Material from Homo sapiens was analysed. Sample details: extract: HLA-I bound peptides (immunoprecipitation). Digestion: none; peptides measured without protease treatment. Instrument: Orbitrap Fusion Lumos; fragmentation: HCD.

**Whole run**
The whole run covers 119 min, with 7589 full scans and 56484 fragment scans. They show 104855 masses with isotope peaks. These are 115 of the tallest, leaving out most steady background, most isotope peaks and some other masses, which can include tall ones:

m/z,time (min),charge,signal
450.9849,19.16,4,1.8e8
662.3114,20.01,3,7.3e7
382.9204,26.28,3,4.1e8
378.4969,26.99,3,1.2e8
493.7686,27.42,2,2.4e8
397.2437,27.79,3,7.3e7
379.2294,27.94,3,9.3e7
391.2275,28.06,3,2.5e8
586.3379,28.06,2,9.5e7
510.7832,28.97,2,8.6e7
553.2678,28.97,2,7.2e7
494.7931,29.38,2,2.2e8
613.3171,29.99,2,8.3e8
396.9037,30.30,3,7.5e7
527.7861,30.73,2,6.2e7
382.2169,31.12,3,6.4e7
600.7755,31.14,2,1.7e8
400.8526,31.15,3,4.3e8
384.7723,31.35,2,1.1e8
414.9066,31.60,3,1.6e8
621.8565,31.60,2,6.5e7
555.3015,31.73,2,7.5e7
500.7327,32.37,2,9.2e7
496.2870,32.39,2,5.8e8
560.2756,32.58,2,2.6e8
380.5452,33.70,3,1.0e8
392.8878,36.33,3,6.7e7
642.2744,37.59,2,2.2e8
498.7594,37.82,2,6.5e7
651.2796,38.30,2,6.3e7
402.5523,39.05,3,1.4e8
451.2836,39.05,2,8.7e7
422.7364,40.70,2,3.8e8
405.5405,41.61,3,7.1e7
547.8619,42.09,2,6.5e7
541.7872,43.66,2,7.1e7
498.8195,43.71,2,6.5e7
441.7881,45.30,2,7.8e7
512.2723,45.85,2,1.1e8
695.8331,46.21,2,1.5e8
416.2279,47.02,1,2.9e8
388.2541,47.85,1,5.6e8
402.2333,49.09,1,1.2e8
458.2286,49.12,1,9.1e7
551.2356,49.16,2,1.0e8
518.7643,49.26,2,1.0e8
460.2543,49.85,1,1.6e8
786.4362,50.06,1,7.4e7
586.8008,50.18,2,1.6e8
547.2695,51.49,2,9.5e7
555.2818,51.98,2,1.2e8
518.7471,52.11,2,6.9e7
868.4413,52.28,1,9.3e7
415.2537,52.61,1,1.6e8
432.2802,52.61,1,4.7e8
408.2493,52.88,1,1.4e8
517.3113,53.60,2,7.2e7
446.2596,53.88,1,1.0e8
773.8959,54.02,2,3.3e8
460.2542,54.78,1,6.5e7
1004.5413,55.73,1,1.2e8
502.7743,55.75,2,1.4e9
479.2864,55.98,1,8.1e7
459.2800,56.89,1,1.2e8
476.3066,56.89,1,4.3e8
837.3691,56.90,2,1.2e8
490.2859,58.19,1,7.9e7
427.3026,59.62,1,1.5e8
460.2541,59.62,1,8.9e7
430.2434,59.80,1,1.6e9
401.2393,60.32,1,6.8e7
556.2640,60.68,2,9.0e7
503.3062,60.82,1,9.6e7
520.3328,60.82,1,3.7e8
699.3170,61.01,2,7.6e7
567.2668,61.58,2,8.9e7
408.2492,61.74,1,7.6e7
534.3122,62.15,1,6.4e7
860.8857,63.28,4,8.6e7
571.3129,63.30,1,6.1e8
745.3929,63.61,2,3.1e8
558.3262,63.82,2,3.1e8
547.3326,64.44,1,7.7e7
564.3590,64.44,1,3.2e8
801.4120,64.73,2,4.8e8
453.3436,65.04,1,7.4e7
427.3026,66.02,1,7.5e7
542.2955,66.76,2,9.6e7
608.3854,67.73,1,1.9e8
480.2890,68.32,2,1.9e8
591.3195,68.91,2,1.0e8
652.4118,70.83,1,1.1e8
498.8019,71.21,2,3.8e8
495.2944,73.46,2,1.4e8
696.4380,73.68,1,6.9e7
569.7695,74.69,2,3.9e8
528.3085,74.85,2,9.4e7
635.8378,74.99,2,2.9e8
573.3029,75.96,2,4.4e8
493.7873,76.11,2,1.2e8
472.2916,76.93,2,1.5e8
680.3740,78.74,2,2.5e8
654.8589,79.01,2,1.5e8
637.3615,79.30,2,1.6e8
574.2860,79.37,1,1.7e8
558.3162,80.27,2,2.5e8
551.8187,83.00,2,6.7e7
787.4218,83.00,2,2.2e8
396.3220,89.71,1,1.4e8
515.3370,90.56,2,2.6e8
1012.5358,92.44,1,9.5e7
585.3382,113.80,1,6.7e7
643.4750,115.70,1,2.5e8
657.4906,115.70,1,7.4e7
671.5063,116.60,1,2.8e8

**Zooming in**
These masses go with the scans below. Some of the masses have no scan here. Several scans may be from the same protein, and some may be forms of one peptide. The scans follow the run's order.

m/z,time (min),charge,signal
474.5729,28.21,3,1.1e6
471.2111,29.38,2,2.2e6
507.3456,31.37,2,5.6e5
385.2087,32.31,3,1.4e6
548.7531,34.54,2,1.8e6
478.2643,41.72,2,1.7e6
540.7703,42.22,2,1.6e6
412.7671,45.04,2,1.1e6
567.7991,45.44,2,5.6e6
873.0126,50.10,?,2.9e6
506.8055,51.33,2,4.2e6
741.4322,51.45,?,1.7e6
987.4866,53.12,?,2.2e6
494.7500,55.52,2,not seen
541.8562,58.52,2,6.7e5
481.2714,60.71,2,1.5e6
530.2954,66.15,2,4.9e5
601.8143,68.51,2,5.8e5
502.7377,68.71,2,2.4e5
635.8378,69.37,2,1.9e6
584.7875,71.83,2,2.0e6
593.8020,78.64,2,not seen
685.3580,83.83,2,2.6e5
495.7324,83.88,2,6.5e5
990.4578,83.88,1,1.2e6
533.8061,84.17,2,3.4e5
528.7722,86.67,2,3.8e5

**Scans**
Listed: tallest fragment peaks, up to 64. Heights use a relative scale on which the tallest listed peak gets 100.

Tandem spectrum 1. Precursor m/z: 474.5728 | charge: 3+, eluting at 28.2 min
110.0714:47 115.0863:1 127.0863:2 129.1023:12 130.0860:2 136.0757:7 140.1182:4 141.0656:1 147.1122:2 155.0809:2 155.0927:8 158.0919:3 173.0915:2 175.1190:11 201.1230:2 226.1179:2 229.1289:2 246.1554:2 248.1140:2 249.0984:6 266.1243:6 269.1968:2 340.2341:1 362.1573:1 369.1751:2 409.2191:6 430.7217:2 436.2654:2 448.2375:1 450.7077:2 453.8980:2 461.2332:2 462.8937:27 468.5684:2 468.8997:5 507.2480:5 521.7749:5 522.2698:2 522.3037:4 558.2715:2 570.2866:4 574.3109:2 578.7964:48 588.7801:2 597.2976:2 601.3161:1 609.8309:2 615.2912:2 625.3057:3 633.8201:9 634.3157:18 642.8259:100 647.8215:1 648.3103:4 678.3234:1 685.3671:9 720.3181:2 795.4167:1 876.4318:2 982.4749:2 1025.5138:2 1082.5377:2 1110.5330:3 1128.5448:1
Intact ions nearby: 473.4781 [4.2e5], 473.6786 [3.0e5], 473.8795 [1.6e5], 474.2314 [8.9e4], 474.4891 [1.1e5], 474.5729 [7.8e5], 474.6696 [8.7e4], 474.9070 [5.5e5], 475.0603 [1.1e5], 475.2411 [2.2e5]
Candidate peptides:
* HQNSNRYLYAR: 0.99
Protein: Serum amyloid A-4 protein (SAA4, P35542)
Interpreted peaks:
- y1, 175.1190
- y2, 246.1554
- y3, 409.2191
- y4, 522.3037
- y5, 685.3671
- y8++, 521.7749
- y9++, 578.7964
- y10++, 642.8259
- b2, 266.1243
- b6++, 369.1751
- b7++, 450.7077
- b8++, 507.2480
- b9++, 588.7801
- y1-NH3, 158.0919
- y2-NH3, 229.1289
- y8-NH3, 1025.5138
- y9-NH3++, 570.2866
- y10-H2O++, 633.8201
- y10-NH3++, 634.3157
- b2-H2O, 248.1140
- b2-NH3, 249.0984
- b3-H2O, 362.1573
- b6-NH3, 720.3181
- b10-H2O++, 615.2912
- prec-H2O+++, 468.5684
- prec-NH3+++, 468.8997
- imm H, 110.0714
- imm Y, 136.0757

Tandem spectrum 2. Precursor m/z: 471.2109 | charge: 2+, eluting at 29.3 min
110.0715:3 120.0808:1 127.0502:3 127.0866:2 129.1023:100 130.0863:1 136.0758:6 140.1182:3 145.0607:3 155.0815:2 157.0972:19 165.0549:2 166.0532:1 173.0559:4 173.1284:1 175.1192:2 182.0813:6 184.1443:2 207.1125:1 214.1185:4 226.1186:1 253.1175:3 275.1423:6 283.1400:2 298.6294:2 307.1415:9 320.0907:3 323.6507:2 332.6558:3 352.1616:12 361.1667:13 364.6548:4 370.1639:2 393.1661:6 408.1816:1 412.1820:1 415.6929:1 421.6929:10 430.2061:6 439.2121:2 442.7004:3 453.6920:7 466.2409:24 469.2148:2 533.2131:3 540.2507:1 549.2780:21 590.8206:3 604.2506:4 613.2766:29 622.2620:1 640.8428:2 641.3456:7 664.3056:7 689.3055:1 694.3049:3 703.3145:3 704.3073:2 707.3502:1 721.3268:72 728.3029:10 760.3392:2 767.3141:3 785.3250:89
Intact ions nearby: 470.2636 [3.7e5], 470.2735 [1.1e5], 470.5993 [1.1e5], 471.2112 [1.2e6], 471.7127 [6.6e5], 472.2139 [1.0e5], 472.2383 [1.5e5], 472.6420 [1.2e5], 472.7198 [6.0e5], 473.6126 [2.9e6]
Candidate peptides:
* GVGDM[+15.9949]GRAY: 0.99
Protein: Serum amyloid A-4 protein (SAA4, P35542)
Interpreted peaks:
- y1, 182.0813
- y2, 253.1175
- y4, 466.2409
- y5, 613.2766
- y5++, 307.1415
- y6, 728.3029
- y6++, 364.6548
- y7, 785.3250
- y7++, 393.1661
- y8++, 442.7004
- b2, 157.0972
- b3, 214.1185
- b7, 689.3055
- b8, 760.3392
- y5-CH4SO, 549.2780
- y5-CH4SO++, 275.1423
- y5-NH3++, 298.6294
- y6-CH4SO, 664.3056
- y6-CH4SO++, 332.6558
- y7-CH4SO, 721.3268
- y7-H2O, 767.3141
- y7-CH4SO++, 361.1667
- b5-CH4SO, 412.1820
- a2, 129.1023
- prec-CH4SO++, 439.2121
- GD-CO internal, 145.0607
- GD internal, 173.0559
- GDM[+15.9949] internal, 320.0907
- imm Y, 136.0758

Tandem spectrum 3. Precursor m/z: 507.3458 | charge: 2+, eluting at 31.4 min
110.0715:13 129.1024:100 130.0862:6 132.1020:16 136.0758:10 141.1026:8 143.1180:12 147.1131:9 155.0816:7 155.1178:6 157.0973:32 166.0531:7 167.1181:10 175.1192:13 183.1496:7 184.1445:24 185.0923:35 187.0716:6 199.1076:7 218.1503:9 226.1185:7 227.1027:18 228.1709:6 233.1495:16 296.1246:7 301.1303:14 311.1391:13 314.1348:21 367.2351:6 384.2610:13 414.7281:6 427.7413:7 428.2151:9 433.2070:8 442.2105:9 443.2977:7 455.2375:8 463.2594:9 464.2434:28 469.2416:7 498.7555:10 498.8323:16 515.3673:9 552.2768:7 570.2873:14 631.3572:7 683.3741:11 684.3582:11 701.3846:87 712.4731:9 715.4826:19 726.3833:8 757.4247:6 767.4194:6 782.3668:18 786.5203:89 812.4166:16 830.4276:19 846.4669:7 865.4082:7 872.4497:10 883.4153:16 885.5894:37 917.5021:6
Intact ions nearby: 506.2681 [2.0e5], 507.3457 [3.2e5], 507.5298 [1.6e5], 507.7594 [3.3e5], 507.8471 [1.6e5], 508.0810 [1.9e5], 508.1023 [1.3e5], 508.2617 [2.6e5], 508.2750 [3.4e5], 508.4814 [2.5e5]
Candidate peptides:
* KVASLLVKR: 0.99
Protein: Phosphoribosyltransferase domain-containing protein 1 (PRTFDC1, Q9NRG1) (or a close relative)
Interpreted peaks:
- y1, 175.1192
- y4, 515.3673
- y6, 715.4826
- y7, 786.5203
- y8, 885.5894
- y8++, 443.2977
- b2, 228.1709
- prec-NH3++, 498.8323
Probably co-isolated: SPEPKDQTL/2 at m/z 507.76, with y1 132.1020, b2 185.0923, y2 233.1495, b3 314.1348, y6 701.3846, b7 782.3668, y7 830.4276, b8 883.4153

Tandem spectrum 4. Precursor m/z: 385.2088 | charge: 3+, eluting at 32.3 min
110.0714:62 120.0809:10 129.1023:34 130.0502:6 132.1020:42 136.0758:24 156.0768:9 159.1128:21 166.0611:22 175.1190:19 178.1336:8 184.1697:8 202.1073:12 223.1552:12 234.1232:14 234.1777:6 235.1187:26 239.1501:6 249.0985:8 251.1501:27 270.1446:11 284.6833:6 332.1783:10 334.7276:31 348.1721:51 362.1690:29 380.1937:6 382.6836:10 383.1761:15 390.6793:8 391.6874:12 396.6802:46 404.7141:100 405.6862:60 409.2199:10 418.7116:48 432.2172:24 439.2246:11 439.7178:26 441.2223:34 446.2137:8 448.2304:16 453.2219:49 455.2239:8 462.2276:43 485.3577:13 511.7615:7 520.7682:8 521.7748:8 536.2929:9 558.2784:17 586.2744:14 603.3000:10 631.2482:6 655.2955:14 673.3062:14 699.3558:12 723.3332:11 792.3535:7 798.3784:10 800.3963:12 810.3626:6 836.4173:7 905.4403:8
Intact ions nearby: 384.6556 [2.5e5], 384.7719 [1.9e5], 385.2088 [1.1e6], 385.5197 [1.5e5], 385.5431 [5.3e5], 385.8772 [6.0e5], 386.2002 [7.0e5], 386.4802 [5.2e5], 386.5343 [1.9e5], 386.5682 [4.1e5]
Candidate peptides:
* IHERYHSVL: 0.99
Protein: D-amino-acid oxidase (DAO, P14920)
Interpreted peaks:
- y1, 132.1020
- y8++, 520.7682
- b2, 251.1501
- b3, 380.1937
- b4, 536.2929
- b5, 699.3558
- b6, 836.4173
- b6++, 418.7116
- b7++, 462.2276
- b8++, 511.7615
- b7-H2O, 905.4403
- b7-H2O++, 453.2219
- a2, 223.1552
- HERY internal, 586.2744
- imm H, 110.0714
- imm Y, 136.0758

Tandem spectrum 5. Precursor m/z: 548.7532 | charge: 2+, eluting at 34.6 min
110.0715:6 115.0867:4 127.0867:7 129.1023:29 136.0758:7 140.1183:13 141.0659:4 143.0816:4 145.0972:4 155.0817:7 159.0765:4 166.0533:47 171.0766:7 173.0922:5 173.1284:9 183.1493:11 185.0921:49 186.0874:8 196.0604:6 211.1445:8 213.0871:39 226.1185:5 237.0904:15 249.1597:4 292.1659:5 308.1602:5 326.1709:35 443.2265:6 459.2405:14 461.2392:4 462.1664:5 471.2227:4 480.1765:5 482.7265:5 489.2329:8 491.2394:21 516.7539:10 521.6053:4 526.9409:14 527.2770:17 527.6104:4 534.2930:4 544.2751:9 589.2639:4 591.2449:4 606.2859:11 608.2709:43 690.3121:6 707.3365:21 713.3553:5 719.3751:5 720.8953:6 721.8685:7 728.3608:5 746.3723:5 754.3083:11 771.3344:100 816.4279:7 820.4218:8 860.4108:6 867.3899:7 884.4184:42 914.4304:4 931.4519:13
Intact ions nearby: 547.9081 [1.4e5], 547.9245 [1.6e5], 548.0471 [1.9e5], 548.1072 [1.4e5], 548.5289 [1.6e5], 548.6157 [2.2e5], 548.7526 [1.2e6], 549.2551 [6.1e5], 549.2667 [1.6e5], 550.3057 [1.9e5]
Candidate peptides:
* DPLYKENAM[+15.9949]: 0.99
Protein: UDP-glucuronosyltransferase 2B4 (UGT2B4, P06133)
Interpreted peaks:
- y1, 166.0533
- y2, 237.0904
- y4, 480.1765
- y5, 608.2709
- y6, 771.3344
- y7, 884.4184
- y8++, 491.2394
- b2, 213.0871
- b3, 326.1709
- b4, 489.2329
- b6, 746.3723
- b7, 860.4108
- b8, 931.4519
- y2-CH4SO, 173.0922
- y4-H2O, 462.1664
- y5-CH4SO, 544.2751
- y5-NH3, 591.2449
- y6-CH4SO, 707.3365
- y6-NH3, 754.3083
- y7-CH4SO, 820.4218
- y7-NH3, 867.3899
- y8-CH4SO++, 459.2405
- y8-NH3++, 482.7265
- b3-H2O, 308.1602
- b4-H2O, 471.2227
- b6-H2O, 728.3608
- b8-NH3, 914.4304
- a2, 185.0921
- a4, 461.2392
- prec-CH4SO++, 516.7539
- PL-CO internal, 183.1493
- NA internal, 186.0874
- PL internal, 211.1445
- YK internal, 292.1659
- KENA internal, 443.2265
- LYKE internal, 534.2930
- imm Y, 136.0758

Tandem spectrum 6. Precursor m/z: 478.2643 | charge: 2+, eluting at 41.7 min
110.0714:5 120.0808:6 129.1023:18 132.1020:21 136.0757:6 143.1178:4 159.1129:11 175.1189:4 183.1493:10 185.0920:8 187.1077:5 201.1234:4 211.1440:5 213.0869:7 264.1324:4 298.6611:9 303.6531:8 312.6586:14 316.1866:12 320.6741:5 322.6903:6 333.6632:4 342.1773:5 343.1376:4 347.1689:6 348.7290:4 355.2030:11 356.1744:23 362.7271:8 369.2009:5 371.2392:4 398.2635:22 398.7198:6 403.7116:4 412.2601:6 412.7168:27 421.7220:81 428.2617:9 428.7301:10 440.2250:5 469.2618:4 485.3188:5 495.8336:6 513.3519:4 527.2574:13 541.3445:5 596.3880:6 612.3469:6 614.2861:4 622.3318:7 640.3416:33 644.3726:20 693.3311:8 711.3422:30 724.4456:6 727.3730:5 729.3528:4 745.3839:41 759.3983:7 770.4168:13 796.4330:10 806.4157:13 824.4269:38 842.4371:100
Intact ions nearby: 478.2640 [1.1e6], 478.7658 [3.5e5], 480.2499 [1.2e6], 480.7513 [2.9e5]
Candidate peptides:
* LPARDSPSL: 0.99
Protein: Large subunit GTPase 1 homolog (LSG1, Q9H089)
Interpreted peaks:
- y1, 132.1020
- y3, 316.1866
- y7, 745.3839
- y8, 842.4371
- y8++, 421.7220
- b2, 211.1440
- b6, 640.3416
- b6++, 320.6741
- b7++, 369.2009
- b8, 824.4269
- b8++, 412.7168
- y2-H2O, 201.1234
- y7-H2O, 727.3730
- b6-H2O, 622.3318
- b8-H2O, 806.4157
- b8-H2O++, 403.7116
- a2, 183.1493
- a6, 612.3469
- a8, 796.4330
- prec-H2O++, 469.2618
- SP internal, 185.0920
- PARD internal, 440.2250
- PARDS internal, 527.2574

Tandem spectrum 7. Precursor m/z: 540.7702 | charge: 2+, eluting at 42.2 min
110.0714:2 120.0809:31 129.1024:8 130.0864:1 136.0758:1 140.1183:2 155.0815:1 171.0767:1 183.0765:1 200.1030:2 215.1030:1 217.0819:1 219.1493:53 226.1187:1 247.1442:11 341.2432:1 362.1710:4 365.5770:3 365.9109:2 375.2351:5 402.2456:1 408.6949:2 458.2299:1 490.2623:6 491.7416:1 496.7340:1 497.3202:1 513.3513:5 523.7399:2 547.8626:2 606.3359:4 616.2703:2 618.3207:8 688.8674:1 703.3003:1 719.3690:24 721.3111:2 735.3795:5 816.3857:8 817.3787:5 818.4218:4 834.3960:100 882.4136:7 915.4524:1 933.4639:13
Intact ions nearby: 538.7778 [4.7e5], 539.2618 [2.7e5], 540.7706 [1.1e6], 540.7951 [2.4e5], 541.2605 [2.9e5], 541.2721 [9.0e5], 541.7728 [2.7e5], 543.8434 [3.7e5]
Candidate peptides:
* FVDTQDRSL: 0.99
Protein: U8 snoRNA-decapping enzyme (NUDT16, Q96DE0)
Interpreted peaks:
- y3, 375.2351
- y4, 490.2623
- y5, 618.3207
- y6, 719.3690
- y7, 834.3960
- y8, 933.4639
- b2, 247.1442
- b3, 362.1710
- y7-H2O, 816.3857
- y7-H2O++, 408.6949
- y8-H2O, 915.4524
- y8-H2O++, 458.2299
- a2, 219.1493
- VD internal, 215.1030
- DT internal, 217.0819
- imm F, 120.0809

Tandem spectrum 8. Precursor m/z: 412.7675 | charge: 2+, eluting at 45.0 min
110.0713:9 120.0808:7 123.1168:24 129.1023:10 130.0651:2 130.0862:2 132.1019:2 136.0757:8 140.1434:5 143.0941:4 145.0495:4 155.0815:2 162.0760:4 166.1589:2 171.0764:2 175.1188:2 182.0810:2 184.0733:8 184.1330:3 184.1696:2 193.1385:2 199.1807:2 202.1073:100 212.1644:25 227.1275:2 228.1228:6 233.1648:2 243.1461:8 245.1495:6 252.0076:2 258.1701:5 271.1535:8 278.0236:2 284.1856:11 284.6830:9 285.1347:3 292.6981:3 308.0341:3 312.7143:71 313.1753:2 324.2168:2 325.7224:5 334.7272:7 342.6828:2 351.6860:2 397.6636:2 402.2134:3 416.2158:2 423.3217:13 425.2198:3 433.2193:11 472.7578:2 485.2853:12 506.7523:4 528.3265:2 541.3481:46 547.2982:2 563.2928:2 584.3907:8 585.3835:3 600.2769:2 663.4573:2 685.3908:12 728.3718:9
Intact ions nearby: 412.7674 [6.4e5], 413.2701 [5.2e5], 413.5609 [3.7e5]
Candidate peptides: none found

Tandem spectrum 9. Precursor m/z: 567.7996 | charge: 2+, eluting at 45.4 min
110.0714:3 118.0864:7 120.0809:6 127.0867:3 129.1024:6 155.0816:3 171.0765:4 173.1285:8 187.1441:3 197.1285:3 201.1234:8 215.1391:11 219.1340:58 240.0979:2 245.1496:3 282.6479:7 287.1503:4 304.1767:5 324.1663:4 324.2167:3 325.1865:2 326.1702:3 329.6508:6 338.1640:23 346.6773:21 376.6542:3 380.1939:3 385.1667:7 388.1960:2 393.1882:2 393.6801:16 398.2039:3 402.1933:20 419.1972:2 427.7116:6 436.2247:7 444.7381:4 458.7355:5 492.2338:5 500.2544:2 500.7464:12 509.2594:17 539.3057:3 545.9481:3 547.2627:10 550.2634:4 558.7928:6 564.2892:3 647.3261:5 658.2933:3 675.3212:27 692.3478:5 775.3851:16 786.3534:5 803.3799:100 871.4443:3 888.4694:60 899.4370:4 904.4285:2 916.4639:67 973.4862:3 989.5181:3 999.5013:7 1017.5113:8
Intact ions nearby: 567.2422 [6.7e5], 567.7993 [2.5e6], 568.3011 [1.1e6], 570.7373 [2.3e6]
Candidate peptides:
* FRENQQITV: 0.95
Protein: Interferon regulatory factor 8 (IRF8, Q02556)
Interpreted peaks:
- y1, 118.0864
- y2, 219.1340
- b2, 304.1767
- b4, 547.2627
- b5, 675.3212
- b5++, 338.1640
- b6, 803.3799
- b6++, 402.1933
- b7, 916.4639
- b7++, 458.7355
- b8, 1017.5113
- b8++, 509.2594
- y2-H2O, 201.1234
- b2-NH3, 287.1503
- b5-NH3, 658.2933
- b5-NH3++, 329.6508
- b6-NH3, 786.3534
- b6-H2O++, 393.1882
- b6-NH3++, 393.6801
- b7-NH3, 899.4370
- b8-H2O, 999.5013
- b8-H2O++, 500.2544
- b8-NH3++, 500.7464
- a5, 647.3261
- a6, 775.3851
- a7, 888.4694
- a8, 989.5181
- prec-H2O++, 558.7928
- IT-CO internal, 187.1441
- IT-H2O internal, 197.1285
- IT internal, 215.1391
- imm F, 120.0809

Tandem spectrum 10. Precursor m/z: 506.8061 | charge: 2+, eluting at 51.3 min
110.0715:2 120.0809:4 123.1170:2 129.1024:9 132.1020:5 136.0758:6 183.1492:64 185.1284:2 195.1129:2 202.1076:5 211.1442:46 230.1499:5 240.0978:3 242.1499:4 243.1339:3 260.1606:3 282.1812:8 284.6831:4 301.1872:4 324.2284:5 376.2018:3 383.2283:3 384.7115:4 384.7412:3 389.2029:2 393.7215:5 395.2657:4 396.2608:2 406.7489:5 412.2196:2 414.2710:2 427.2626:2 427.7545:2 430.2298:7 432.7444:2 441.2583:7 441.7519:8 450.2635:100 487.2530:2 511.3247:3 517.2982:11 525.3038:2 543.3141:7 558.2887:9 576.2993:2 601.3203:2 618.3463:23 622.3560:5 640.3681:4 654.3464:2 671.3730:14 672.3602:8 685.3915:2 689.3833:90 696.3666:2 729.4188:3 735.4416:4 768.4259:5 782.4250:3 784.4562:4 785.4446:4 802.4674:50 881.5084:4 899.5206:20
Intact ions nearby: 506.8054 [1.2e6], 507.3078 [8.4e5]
Candidate peptides:
* LPIATKEQL: 0.99
Protein: RING finger protein 145 (RNF145, Q96MT1)
Interpreted peaks:
- y1, 132.1020
- y2, 260.1606
- y3, 389.2029
- y4, 517.2982
- y5, 618.3463
- y6, 689.3833
- y7, 802.4674
- y8, 899.5206
- y8++, 450.2635
- b2, 211.1442
- b3, 324.2284
- b4, 395.2657
- b8, 881.5084
- b8++, 441.2583
- y2-H2O, 242.1499
- y2-NH3, 243.1339
- y5-NH3, 601.3203
- y6-H2O, 671.3730
- y6-NH3, 672.3602
- y7-H2O, 784.4562
- y7-NH3, 785.4446
- y8-NH3++, 441.7519
- b7-H2O, 735.4416
- b8-NH3++, 432.7444
- a2, 183.1492
- IA internal, 185.1284
- TK internal, 230.1499
- PIA internal, 282.1812
- ATK internal, 301.1872
- PIAT internal, 383.2283
- IATK internal, 414.2710
- ATKE internal, 430.2298
- TKEQ internal, 487.2530
- PIATK internal, 511.3247
- PIATKE internal, 640.3681

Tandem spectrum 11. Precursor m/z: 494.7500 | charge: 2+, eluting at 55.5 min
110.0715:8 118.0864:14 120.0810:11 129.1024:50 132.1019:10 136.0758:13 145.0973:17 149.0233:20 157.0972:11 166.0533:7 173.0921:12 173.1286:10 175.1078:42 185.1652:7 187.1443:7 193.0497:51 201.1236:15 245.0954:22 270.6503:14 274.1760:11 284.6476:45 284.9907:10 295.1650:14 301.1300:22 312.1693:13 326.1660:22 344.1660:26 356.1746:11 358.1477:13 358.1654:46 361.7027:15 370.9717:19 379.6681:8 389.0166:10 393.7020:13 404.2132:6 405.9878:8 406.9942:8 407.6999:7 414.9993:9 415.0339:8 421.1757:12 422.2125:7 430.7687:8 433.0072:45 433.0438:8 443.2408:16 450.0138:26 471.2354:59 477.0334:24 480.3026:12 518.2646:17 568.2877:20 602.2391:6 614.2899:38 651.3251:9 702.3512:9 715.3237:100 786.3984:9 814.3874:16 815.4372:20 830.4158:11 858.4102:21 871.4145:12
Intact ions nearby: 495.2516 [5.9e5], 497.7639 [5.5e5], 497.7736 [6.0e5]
Candidate peptides:
* YHGIPM[+15.9949]VGV: 0.99
Protein: UDP-glucuronosyltransferase 2B4 (UGT2B4, P06133)
Interpreted peaks:
- y1, 118.0864
- y2, 175.1078
- y3, 274.1760
- y5, 518.2646
- b2, 301.1300
- b3, 358.1477
- b4, 471.2354
- b5, 568.2877
- b5++, 284.6476
- b6, 715.3237
- b6++, 358.1654
- b7, 814.3874
- b7++, 407.6999
- b8, 871.4145
- y2-H2O, 157.0972
- b6-CH4SO, 651.3251
- a4, 443.2408
- a7, 786.3984
- PM[+15.9949]V internal, 344.1660
- imm H, 110.0715
- imm Y, 136.0758

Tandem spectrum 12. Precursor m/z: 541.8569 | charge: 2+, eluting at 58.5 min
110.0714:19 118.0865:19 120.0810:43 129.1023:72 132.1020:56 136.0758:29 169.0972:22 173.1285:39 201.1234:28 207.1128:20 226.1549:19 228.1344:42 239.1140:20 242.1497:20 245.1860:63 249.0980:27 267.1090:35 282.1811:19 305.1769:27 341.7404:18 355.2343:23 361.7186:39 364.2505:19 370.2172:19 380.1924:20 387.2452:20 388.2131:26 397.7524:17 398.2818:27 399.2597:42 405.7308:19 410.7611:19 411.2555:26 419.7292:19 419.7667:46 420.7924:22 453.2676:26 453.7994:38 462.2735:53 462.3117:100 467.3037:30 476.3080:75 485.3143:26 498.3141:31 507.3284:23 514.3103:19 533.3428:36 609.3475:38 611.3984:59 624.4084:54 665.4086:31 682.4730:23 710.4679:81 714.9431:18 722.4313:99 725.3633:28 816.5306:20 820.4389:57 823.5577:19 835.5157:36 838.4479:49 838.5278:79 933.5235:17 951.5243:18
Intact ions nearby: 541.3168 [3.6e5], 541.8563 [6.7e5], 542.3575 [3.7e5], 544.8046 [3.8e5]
Candidate peptides:
* NRVKIVQLL: 0.99
Protein: Poly [ADP-ribose] polymerase tankyrase-2 (TNKS2, Q9H2K2)
Interpreted peaks:
- y1, 132.1020
- y2, 245.1860
- b3, 370.2172
- b4, 498.3141
- b5, 611.3984
- b6, 710.4679
- b7, 838.5278
- b7++, 419.7667
- b8++, 476.3080
- y3-H2O, 355.2343
- b7-H2O++, 410.7611
- b7-NH3++, 411.2555
- b8-H2O++, 467.3037
- a6, 682.4730
- prec-NH3++, 533.3428

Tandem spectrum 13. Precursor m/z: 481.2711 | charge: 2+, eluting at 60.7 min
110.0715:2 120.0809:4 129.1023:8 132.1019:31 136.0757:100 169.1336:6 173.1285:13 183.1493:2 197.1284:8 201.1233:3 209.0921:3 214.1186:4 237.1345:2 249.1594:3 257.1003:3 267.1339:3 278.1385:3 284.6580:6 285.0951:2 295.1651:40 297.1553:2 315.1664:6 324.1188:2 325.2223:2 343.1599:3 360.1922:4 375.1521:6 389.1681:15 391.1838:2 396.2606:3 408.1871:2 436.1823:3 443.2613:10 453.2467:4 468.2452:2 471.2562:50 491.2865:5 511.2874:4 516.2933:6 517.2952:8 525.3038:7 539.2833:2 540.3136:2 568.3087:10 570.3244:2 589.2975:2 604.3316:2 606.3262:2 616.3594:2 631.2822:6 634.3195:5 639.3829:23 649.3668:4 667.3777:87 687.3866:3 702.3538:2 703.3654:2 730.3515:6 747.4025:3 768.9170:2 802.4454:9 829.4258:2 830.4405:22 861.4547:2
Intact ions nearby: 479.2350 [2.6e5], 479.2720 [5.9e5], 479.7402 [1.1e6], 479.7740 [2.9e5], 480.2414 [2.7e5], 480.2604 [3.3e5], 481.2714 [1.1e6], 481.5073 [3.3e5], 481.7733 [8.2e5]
Candidate peptides:
* KADGVPVYL: 0.99
Protein: Cytochrome c oxidase subunit 7A2-like, mitochondrial (COX7A2L, O14548)
Interpreted peaks:
- y1, 132.1019
- y2, 295.1651
- y4, 491.2865
- b3, 315.1664
- b5, 471.2562
- b6, 568.3087
- b6++, 284.6580
- b7, 667.3777
- b8, 830.4405
- b3-H2O, 297.1553
- b5-H2O, 453.2467
- b7-H2O, 649.3668
- a5, 443.2613
- a6, 540.3136
- a7, 639.3829
- a8, 802.4454
- VP-CO internal, 169.1336
- VP internal, 197.1284
- ADGV internal, 343.1599
- PVY internal, 360.1922
- imm Y, 136.0757

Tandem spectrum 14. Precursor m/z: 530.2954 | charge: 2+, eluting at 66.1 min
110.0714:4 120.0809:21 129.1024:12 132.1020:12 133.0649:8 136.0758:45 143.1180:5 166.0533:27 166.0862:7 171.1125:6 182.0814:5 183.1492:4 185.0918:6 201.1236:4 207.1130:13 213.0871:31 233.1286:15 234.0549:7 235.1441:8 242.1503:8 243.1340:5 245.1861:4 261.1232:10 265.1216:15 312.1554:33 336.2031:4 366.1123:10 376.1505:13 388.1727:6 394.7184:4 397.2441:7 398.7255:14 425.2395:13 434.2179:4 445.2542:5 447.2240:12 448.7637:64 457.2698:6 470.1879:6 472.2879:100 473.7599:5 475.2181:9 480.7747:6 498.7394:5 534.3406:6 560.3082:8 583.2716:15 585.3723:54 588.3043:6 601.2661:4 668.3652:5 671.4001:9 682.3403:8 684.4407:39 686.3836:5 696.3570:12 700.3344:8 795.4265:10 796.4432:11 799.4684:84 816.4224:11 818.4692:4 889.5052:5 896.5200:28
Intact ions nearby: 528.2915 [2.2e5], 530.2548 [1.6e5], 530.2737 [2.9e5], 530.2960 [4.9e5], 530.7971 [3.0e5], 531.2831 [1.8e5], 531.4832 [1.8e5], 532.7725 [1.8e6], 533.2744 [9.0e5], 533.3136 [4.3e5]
Candidate peptides:
* YPDVLPSRL: 0.99
Protein: Serine/threonine-protein kinase PINK1, mitochondrial (PINK1, Q9BXM7)
Interpreted peaks:
- y1, 132.1020
- y4, 472.2879
- y5, 585.3723
- y6, 684.4407
- y7, 799.4684
- y8, 896.5200
- y8++, 448.7637
- b2, 261.1232
- b3, 376.1505
- b4, 475.2181
- b5, 588.3043
- a2, 233.1286
- a4, 447.2240
- a5, 560.3082
- PS internal, 185.0918
- PD internal, 213.0871
- PDV internal, 312.1554
- VLPS internal, 397.2441
- PDVL internal, 425.2395
- imm Y, 136.0758

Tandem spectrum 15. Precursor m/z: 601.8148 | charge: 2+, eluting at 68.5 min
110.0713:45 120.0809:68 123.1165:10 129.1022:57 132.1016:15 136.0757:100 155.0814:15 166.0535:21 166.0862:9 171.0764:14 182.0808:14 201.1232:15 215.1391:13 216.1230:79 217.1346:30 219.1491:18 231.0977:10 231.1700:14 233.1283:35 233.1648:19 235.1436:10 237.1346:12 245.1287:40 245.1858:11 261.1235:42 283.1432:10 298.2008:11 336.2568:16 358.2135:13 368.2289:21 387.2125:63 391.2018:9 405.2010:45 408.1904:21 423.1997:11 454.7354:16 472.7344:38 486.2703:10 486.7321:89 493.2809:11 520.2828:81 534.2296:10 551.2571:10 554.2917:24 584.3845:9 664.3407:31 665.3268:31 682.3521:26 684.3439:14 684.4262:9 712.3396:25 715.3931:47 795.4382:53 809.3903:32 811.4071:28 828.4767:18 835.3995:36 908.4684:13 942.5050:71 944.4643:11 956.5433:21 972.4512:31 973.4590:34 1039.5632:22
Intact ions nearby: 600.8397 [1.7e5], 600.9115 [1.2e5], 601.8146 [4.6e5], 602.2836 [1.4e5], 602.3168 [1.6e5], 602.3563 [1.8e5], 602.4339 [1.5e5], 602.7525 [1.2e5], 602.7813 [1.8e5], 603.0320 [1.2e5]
Candidate peptides:
* YPFIQGEHVL: 0.99
Protein: Junctional cadherin 5-associated protein (JCAD, Q9P266)
Interpreted peaks:
- y1, 132.1016
- y2, 231.1700
- y3, 368.2289
- y5, 554.2917
- y6, 682.3521
- y7, 795.4382
- y8, 942.5050
- y9, 1039.5632
- y9++, 520.2828
- b2, 261.1235
- b3, 408.1904
- b7, 835.3995
- b8, 972.4512
- b8++, 486.7321
- y6-H2O, 664.3407
- y6-NH3, 665.3268
- a2, 233.1283
- a8, 944.4643
- PF-CO internal, 217.1346
- HV internal, 237.1346
- PF internal, 245.1287
- PFI internal, 358.2135
- GEHV internal, 423.1997
- PFIQ internal, 486.2703
- imm H, 110.0713
- imm F, 120.0809
- imm Y, 136.0757
- b8 13C, 973.4590

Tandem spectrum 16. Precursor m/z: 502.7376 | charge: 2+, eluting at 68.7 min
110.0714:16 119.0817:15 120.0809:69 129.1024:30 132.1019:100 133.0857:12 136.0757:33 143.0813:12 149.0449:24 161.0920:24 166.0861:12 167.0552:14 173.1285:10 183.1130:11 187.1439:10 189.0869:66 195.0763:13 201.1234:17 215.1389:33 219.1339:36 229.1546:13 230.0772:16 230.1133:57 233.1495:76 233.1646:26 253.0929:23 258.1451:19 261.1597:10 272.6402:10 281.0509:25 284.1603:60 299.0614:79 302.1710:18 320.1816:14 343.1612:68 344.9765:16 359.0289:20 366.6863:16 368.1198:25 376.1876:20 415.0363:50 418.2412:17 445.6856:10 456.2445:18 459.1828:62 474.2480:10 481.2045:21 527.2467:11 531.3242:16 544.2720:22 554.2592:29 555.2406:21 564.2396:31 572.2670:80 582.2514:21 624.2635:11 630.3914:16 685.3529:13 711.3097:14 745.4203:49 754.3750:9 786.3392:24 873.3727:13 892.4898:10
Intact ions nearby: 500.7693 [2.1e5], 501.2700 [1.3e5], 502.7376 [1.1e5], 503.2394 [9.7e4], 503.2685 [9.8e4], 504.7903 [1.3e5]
Candidate peptides:
* DHDLTFGSL: 0.99
Protein: Origin recognition complex subunit 3 (ORC3, Q9UBD5)
Interpreted peaks:
- y1, 132.1019
- y2, 219.1339
- b2, 253.0929
- b3, 368.1198
- b4, 481.2045
- b5, 582.2514
- b7, 786.3392
- b8, 873.3727
- y2-H2O, 201.1234
- y3-H2O, 258.1451
- b5-H2O, 564.2396
- b6-H2O, 711.3097
- a5, 554.2592
- imm H, 110.0714
- imm F, 120.0809

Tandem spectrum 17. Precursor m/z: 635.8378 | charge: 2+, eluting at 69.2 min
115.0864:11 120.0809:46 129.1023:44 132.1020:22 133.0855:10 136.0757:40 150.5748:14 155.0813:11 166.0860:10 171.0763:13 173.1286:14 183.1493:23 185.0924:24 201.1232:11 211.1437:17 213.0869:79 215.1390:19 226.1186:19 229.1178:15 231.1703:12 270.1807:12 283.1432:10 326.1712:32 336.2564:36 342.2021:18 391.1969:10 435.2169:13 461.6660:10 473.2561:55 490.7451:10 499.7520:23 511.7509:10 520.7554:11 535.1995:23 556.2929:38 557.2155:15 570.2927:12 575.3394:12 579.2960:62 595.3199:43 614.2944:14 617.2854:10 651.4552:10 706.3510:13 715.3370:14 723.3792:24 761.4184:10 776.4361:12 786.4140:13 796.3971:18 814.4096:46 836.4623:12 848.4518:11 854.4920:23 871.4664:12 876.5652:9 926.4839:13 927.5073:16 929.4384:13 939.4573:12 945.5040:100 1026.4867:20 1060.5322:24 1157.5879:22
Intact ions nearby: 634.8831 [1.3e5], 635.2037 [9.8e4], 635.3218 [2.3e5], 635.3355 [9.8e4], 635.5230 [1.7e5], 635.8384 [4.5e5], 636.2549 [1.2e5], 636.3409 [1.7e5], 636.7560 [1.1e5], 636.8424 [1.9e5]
Candidate peptides:
* IPDPSWKDTVL: 0.99
Protein: D-amino-acid oxidase (DAO, P14920)
Interpreted peaks:
- y1, 132.1020
- y2, 231.1703
- y5, 575.3394
- y6, 761.4184
- y7, 848.4518
- y8, 945.5040
- y8++, 473.2561
- y9, 1060.5322
- y10, 1157.5879
- y10++, 579.2960
- b2, 211.1437
- b3, 326.1712
- b8, 939.4573
- b9++, 520.7554
- b10++, 570.2927
- b9-H2O++, 511.7509
- a2, 183.1493
- PSWKD internal, 614.2944
- PSWKDT internal, 715.3370

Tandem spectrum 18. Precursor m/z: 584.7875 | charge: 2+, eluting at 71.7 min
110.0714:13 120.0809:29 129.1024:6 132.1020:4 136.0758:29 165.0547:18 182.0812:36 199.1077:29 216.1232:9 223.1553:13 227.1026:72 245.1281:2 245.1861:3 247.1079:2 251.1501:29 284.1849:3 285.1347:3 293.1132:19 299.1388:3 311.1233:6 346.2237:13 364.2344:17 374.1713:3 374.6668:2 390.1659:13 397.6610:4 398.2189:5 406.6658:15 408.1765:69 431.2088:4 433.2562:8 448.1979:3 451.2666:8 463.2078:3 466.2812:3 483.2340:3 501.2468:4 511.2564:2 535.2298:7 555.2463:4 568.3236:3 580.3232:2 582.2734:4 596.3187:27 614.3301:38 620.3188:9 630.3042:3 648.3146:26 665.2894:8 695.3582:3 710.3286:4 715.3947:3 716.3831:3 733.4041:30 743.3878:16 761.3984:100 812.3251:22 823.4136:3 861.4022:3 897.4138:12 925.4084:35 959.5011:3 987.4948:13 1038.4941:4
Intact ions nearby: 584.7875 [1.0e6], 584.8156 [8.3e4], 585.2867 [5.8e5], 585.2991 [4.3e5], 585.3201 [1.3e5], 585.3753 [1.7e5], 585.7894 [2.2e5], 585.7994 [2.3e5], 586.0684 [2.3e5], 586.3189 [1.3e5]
Candidate peptides:
* HLISYFPEY: 0.99
Protein: Guanine nucleotide-binding protein subunit alpha-14 (GNA14, O95837)
Interpreted peaks:
- y1, 182.0812
- y2, 311.1233
- y3, 408.1765
- y4, 555.2463
- b2, 251.1501
- b3, 364.2344
- b4, 451.2666
- b5, 614.3301
- b6, 761.3984
- b8, 987.4948
- y2-H2O, 293.1132
- y3-H2O, 390.1659
- b3-H2O, 346.2237
- b4-H2O, 433.2562
- b5-H2O, 596.3187
- b6-H2O, 743.3878
- a2, 223.1553
- a6, 733.4041
- a8, 959.5011
- PE-CO internal, 199.1077
- PE internal, 227.1026
- FP internal, 245.1281
- FPE internal, 374.1713
- ISYF internal, 511.2564
- imm H, 110.0714
- imm F, 120.0809
- imm Y, 136.0758
Probably co-isolated: ERDTYM[+15.9949]LLL/2 at m/z 585.30, with y1 132.1020, y2 245.1861, b5 665.2894, b6 812.3251, b7 925.4084, b8 1038.4941

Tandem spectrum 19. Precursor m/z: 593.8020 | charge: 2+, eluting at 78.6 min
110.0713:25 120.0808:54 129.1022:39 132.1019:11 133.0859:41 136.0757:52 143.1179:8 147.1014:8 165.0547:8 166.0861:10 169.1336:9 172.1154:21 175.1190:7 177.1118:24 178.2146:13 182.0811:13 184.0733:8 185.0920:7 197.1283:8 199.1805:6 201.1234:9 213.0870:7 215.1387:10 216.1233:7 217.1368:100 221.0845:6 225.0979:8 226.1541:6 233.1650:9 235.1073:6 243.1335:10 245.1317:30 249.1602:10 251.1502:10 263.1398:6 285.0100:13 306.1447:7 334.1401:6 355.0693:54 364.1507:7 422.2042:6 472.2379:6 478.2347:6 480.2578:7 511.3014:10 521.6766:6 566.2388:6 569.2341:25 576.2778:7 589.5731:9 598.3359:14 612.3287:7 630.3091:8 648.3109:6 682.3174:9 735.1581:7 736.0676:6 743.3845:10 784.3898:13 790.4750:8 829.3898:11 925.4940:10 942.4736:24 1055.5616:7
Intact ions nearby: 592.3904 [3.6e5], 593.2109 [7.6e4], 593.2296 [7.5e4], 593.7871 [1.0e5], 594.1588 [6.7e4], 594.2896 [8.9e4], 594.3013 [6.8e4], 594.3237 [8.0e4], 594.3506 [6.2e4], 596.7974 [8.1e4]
Candidate peptides:
* MIIFIHSYY: 0.99
Protein: RING finger protein 145 (RNF145, Q96MT1)
Interpreted peaks:
- y1, 182.0811
- y4, 569.2341
- y5, 682.3174
- y6, 829.3898
- y7, 942.4736
- y8, 1055.5616
- b2, 245.1317
- a2, 217.1368
- IFIH internal, 511.3014
- imm H, 110.0713
- imm F, 120.0808
- imm Y, 136.0757

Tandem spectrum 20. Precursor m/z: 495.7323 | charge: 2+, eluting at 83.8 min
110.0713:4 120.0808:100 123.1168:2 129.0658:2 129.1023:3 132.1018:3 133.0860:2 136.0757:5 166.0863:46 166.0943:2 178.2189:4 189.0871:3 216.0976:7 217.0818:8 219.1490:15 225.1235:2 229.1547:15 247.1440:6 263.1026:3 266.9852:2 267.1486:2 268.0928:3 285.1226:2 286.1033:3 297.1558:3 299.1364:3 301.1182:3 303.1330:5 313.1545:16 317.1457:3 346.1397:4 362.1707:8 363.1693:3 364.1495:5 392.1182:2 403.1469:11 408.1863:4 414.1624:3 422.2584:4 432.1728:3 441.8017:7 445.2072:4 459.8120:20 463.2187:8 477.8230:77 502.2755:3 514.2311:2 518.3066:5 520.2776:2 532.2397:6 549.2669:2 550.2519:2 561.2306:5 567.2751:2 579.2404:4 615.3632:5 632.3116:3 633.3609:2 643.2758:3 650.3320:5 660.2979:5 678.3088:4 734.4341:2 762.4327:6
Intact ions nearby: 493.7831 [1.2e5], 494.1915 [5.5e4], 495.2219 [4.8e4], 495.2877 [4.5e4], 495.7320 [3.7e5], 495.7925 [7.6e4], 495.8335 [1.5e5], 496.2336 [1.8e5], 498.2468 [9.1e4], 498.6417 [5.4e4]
Candidate peptides:
* VFDTSQFF: 0.98
Protein: Interferon regulatory factor 8 (IRF8, Q02556)
Interpreted peaks:
- y1, 166.0863
- y2, 313.1545
- b2, 247.1440
- b3, 362.1707
- b4, 463.2187
- b5, 550.2519
- b6, 678.3088
- b4-H2O, 445.2072
- b5-H2O, 532.2397
- b6-H2O, 660.2979
- a2, 219.1490
- TS internal, 189.0871
- SQ internal, 216.0976
- DT internal, 217.0818
- FD internal, 263.1026
- TSQ-H2O internal, 299.1364
- TSQ internal, 317.1457
- FDT-H2O internal, 346.1397
- SQF internal, 363.1693
- FDT internal, 364.1495
- DTSQ internal, 432.1728
- imm F, 120.0808

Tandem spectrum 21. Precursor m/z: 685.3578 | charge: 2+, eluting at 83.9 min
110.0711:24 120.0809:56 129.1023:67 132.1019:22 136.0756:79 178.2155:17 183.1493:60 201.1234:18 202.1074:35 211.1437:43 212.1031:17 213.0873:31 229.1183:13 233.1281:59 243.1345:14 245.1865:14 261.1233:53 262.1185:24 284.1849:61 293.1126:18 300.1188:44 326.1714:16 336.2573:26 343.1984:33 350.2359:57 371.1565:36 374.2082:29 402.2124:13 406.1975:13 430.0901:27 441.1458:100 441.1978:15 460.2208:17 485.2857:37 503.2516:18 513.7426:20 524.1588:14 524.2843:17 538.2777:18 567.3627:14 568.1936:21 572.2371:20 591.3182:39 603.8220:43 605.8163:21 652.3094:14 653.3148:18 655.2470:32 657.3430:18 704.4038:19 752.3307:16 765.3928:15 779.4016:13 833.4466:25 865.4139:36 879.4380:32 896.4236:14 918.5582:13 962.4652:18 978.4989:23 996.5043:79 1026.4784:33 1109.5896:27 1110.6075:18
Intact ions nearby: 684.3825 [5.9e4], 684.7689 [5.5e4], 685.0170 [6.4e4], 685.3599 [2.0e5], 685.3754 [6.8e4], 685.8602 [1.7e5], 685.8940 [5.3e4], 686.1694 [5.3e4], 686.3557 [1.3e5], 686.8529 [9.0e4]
Candidate peptides:
* YPIYEIKDCLL: 0.99
Protein: Membrane-spanning 4-domains subfamily A member 7 (MS4A7, Q9GZW8)
Interpreted peaks:
- y1, 132.1019
- y2, 245.1865
- y5, 591.3182
- y6, 704.4038
- y7, 833.4466
- y8, 996.5043
- y9, 1109.5896
- y10++, 603.8220
- b2, 261.1233
- b3, 374.2082
- b6, 779.4016
- y8-H2O, 978.4989
- b8-NH3++, 503.2516
- a2, 233.1281
- IYE internal, 406.1975
- IKDC internal, 460.2208
- imm Y, 136.0756

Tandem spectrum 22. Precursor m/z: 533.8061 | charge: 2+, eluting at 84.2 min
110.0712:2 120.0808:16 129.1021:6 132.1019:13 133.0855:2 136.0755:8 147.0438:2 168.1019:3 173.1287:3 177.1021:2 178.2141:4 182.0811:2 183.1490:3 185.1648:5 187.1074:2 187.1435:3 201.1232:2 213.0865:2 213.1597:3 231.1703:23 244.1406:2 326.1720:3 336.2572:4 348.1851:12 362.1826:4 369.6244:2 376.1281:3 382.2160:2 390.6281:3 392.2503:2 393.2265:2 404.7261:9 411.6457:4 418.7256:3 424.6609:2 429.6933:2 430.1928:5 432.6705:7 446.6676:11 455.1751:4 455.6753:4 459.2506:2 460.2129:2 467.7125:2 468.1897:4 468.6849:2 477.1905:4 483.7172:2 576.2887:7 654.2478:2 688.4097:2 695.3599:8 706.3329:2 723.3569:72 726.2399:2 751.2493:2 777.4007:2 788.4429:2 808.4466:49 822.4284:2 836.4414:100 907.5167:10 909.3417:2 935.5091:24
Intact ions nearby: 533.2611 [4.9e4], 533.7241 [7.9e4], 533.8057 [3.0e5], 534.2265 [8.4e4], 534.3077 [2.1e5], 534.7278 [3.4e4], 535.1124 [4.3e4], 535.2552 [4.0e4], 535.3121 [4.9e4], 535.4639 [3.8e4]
Candidate peptides:
* SRQFGFIVL: 0.99
Protein: Small ribosomal subunit protein uS8 (RPS15A, P62244)
Interpreted peaks:
- y1, 132.1019
- y2, 231.1703
- b2, 244.1406
- b5, 576.2887
- b6, 723.3569
- b6++, 362.1826
- b7, 836.4414
- b7++, 418.7256
- b8, 935.5091
- y2-H2O, 213.1597
- b6-NH3, 706.3329
- b8-H2O++, 459.2506
- a6, 695.3599
- a7, 808.4466
- a8, 907.5167
- imm F, 120.0808

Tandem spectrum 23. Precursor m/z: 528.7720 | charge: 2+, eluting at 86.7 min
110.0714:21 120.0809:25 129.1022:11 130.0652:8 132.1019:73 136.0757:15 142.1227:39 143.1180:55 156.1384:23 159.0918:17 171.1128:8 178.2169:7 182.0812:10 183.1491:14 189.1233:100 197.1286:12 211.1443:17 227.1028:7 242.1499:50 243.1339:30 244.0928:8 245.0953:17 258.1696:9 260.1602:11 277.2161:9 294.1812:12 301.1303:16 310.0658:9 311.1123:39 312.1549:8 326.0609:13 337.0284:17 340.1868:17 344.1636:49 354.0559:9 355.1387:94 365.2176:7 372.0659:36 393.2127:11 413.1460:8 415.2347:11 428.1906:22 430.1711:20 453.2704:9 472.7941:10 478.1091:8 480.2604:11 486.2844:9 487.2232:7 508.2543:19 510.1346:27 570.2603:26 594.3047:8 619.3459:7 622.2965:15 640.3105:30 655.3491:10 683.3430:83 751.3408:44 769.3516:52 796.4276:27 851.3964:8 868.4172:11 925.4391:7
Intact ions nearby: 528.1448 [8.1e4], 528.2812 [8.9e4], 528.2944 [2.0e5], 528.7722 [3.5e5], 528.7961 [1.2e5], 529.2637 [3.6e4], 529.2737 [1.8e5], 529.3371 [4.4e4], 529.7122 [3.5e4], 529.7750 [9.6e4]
Candidate peptides:
* EPIWNEVGL: 0.99
Protein: Protein disulfide-isomerase TMX3 (TMX3, Q96JJ7)
Interpreted peaks:
- y1, 132.1019
- y2, 189.1233
- b2, 227.1028
- b3, 340.1868
- b5, 640.3105
- b6, 769.3516
- b7, 868.4172
- b8, 925.4391
- y2-H2O, 171.1128
- b4-H2O, 508.2543
- b5-H2O, 622.2965
- b6-H2O, 751.3408
- b7-NH3, 851.3964
- WNE internal, 430.1711
- imm W, 159.0918

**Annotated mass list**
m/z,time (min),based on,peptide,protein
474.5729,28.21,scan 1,HQNSNRYLYAR,SAA4
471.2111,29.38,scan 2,GVGDM[+15.9949]GRAY,SAA4
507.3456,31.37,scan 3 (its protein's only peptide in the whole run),KVASLLVKR,PRTFDC1 (or a close relative) (rests on one peptide)
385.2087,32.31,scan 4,IHERYHSVL,DAO
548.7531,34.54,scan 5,DPLYKENAM[+15.9949],UGT2B4
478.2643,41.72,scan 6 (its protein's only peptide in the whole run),LPARDSPSL,LSG1 (rests on one peptide)
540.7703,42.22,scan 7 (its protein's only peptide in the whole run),FVDTQDRSL,NUDT16 (rests on one peptide)
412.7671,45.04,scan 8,unknown,-
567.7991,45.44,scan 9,FRENQQITV,IRF8
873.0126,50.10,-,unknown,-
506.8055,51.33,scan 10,LPIATKEQL,RNF145
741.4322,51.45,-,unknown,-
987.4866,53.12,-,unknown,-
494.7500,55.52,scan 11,YHGIPM[+15.9949]VGV,UGT2B4
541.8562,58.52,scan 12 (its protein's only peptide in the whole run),NRVKIVQLL,TNKS2 (rests on one peptide)
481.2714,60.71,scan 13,KADGVPVYL,COX7A2L
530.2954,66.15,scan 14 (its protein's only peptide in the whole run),YPDVLPSRL,PINK1 (rests on one peptide)
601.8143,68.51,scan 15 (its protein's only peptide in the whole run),YPFIQGEHVL,JCAD (rests on one peptide)
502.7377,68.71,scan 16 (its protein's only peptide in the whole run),DHDLTFGSL,ORC3 (rests on one peptide)
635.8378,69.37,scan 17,IPDPSWKDTVL,DAO
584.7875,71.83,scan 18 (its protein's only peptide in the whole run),HLISYFPEY,GNA14 (rests on one peptide)
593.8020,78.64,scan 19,MIIFIHSYY,RNF145
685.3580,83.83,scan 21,YPIYEIKDCLL,MS4A7
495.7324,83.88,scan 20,VFDTSQFF,IRF8
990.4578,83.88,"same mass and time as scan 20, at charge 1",VFDTSQFF,IRF8
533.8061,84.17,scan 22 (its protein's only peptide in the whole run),SRQFGFIVL,RPS15A (rests on one peptide)
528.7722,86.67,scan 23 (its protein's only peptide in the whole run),EPIWNEVGL,TMX3 (rests on one peptide)

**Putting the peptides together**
- Scans 1 and 2: 2 peptides of Serum amyloid A-4 protein (SAA4, P35542). These scans cover residues 31-39 and 47-57 of its 130 residues.
- Scans 4 and 17: 2 peptides of D-amino-acid oxidase (DAO, P14920). These scans cover residues 19-27 and 102-112 of its 347 residues.
- Scans 5 and 11: 2 peptides of UDP-glucuronosyltransferase 2B4 (UGT2B4, P06133). These scans cover residues 385-393 and 435-443 of its 528 residues.
- Scans 9 and 20: 2 peptides of Interferon regulatory factor 8 (IRF8, Q02556). These scans cover residues 321-328 and 418-426 of its 426 residues.
- Scans 10 and 19: 2 peptides of RING finger protein 145 (RNF145, Q96MT1). These scans cover residues 488-496 and 522-530 of its 663 residues.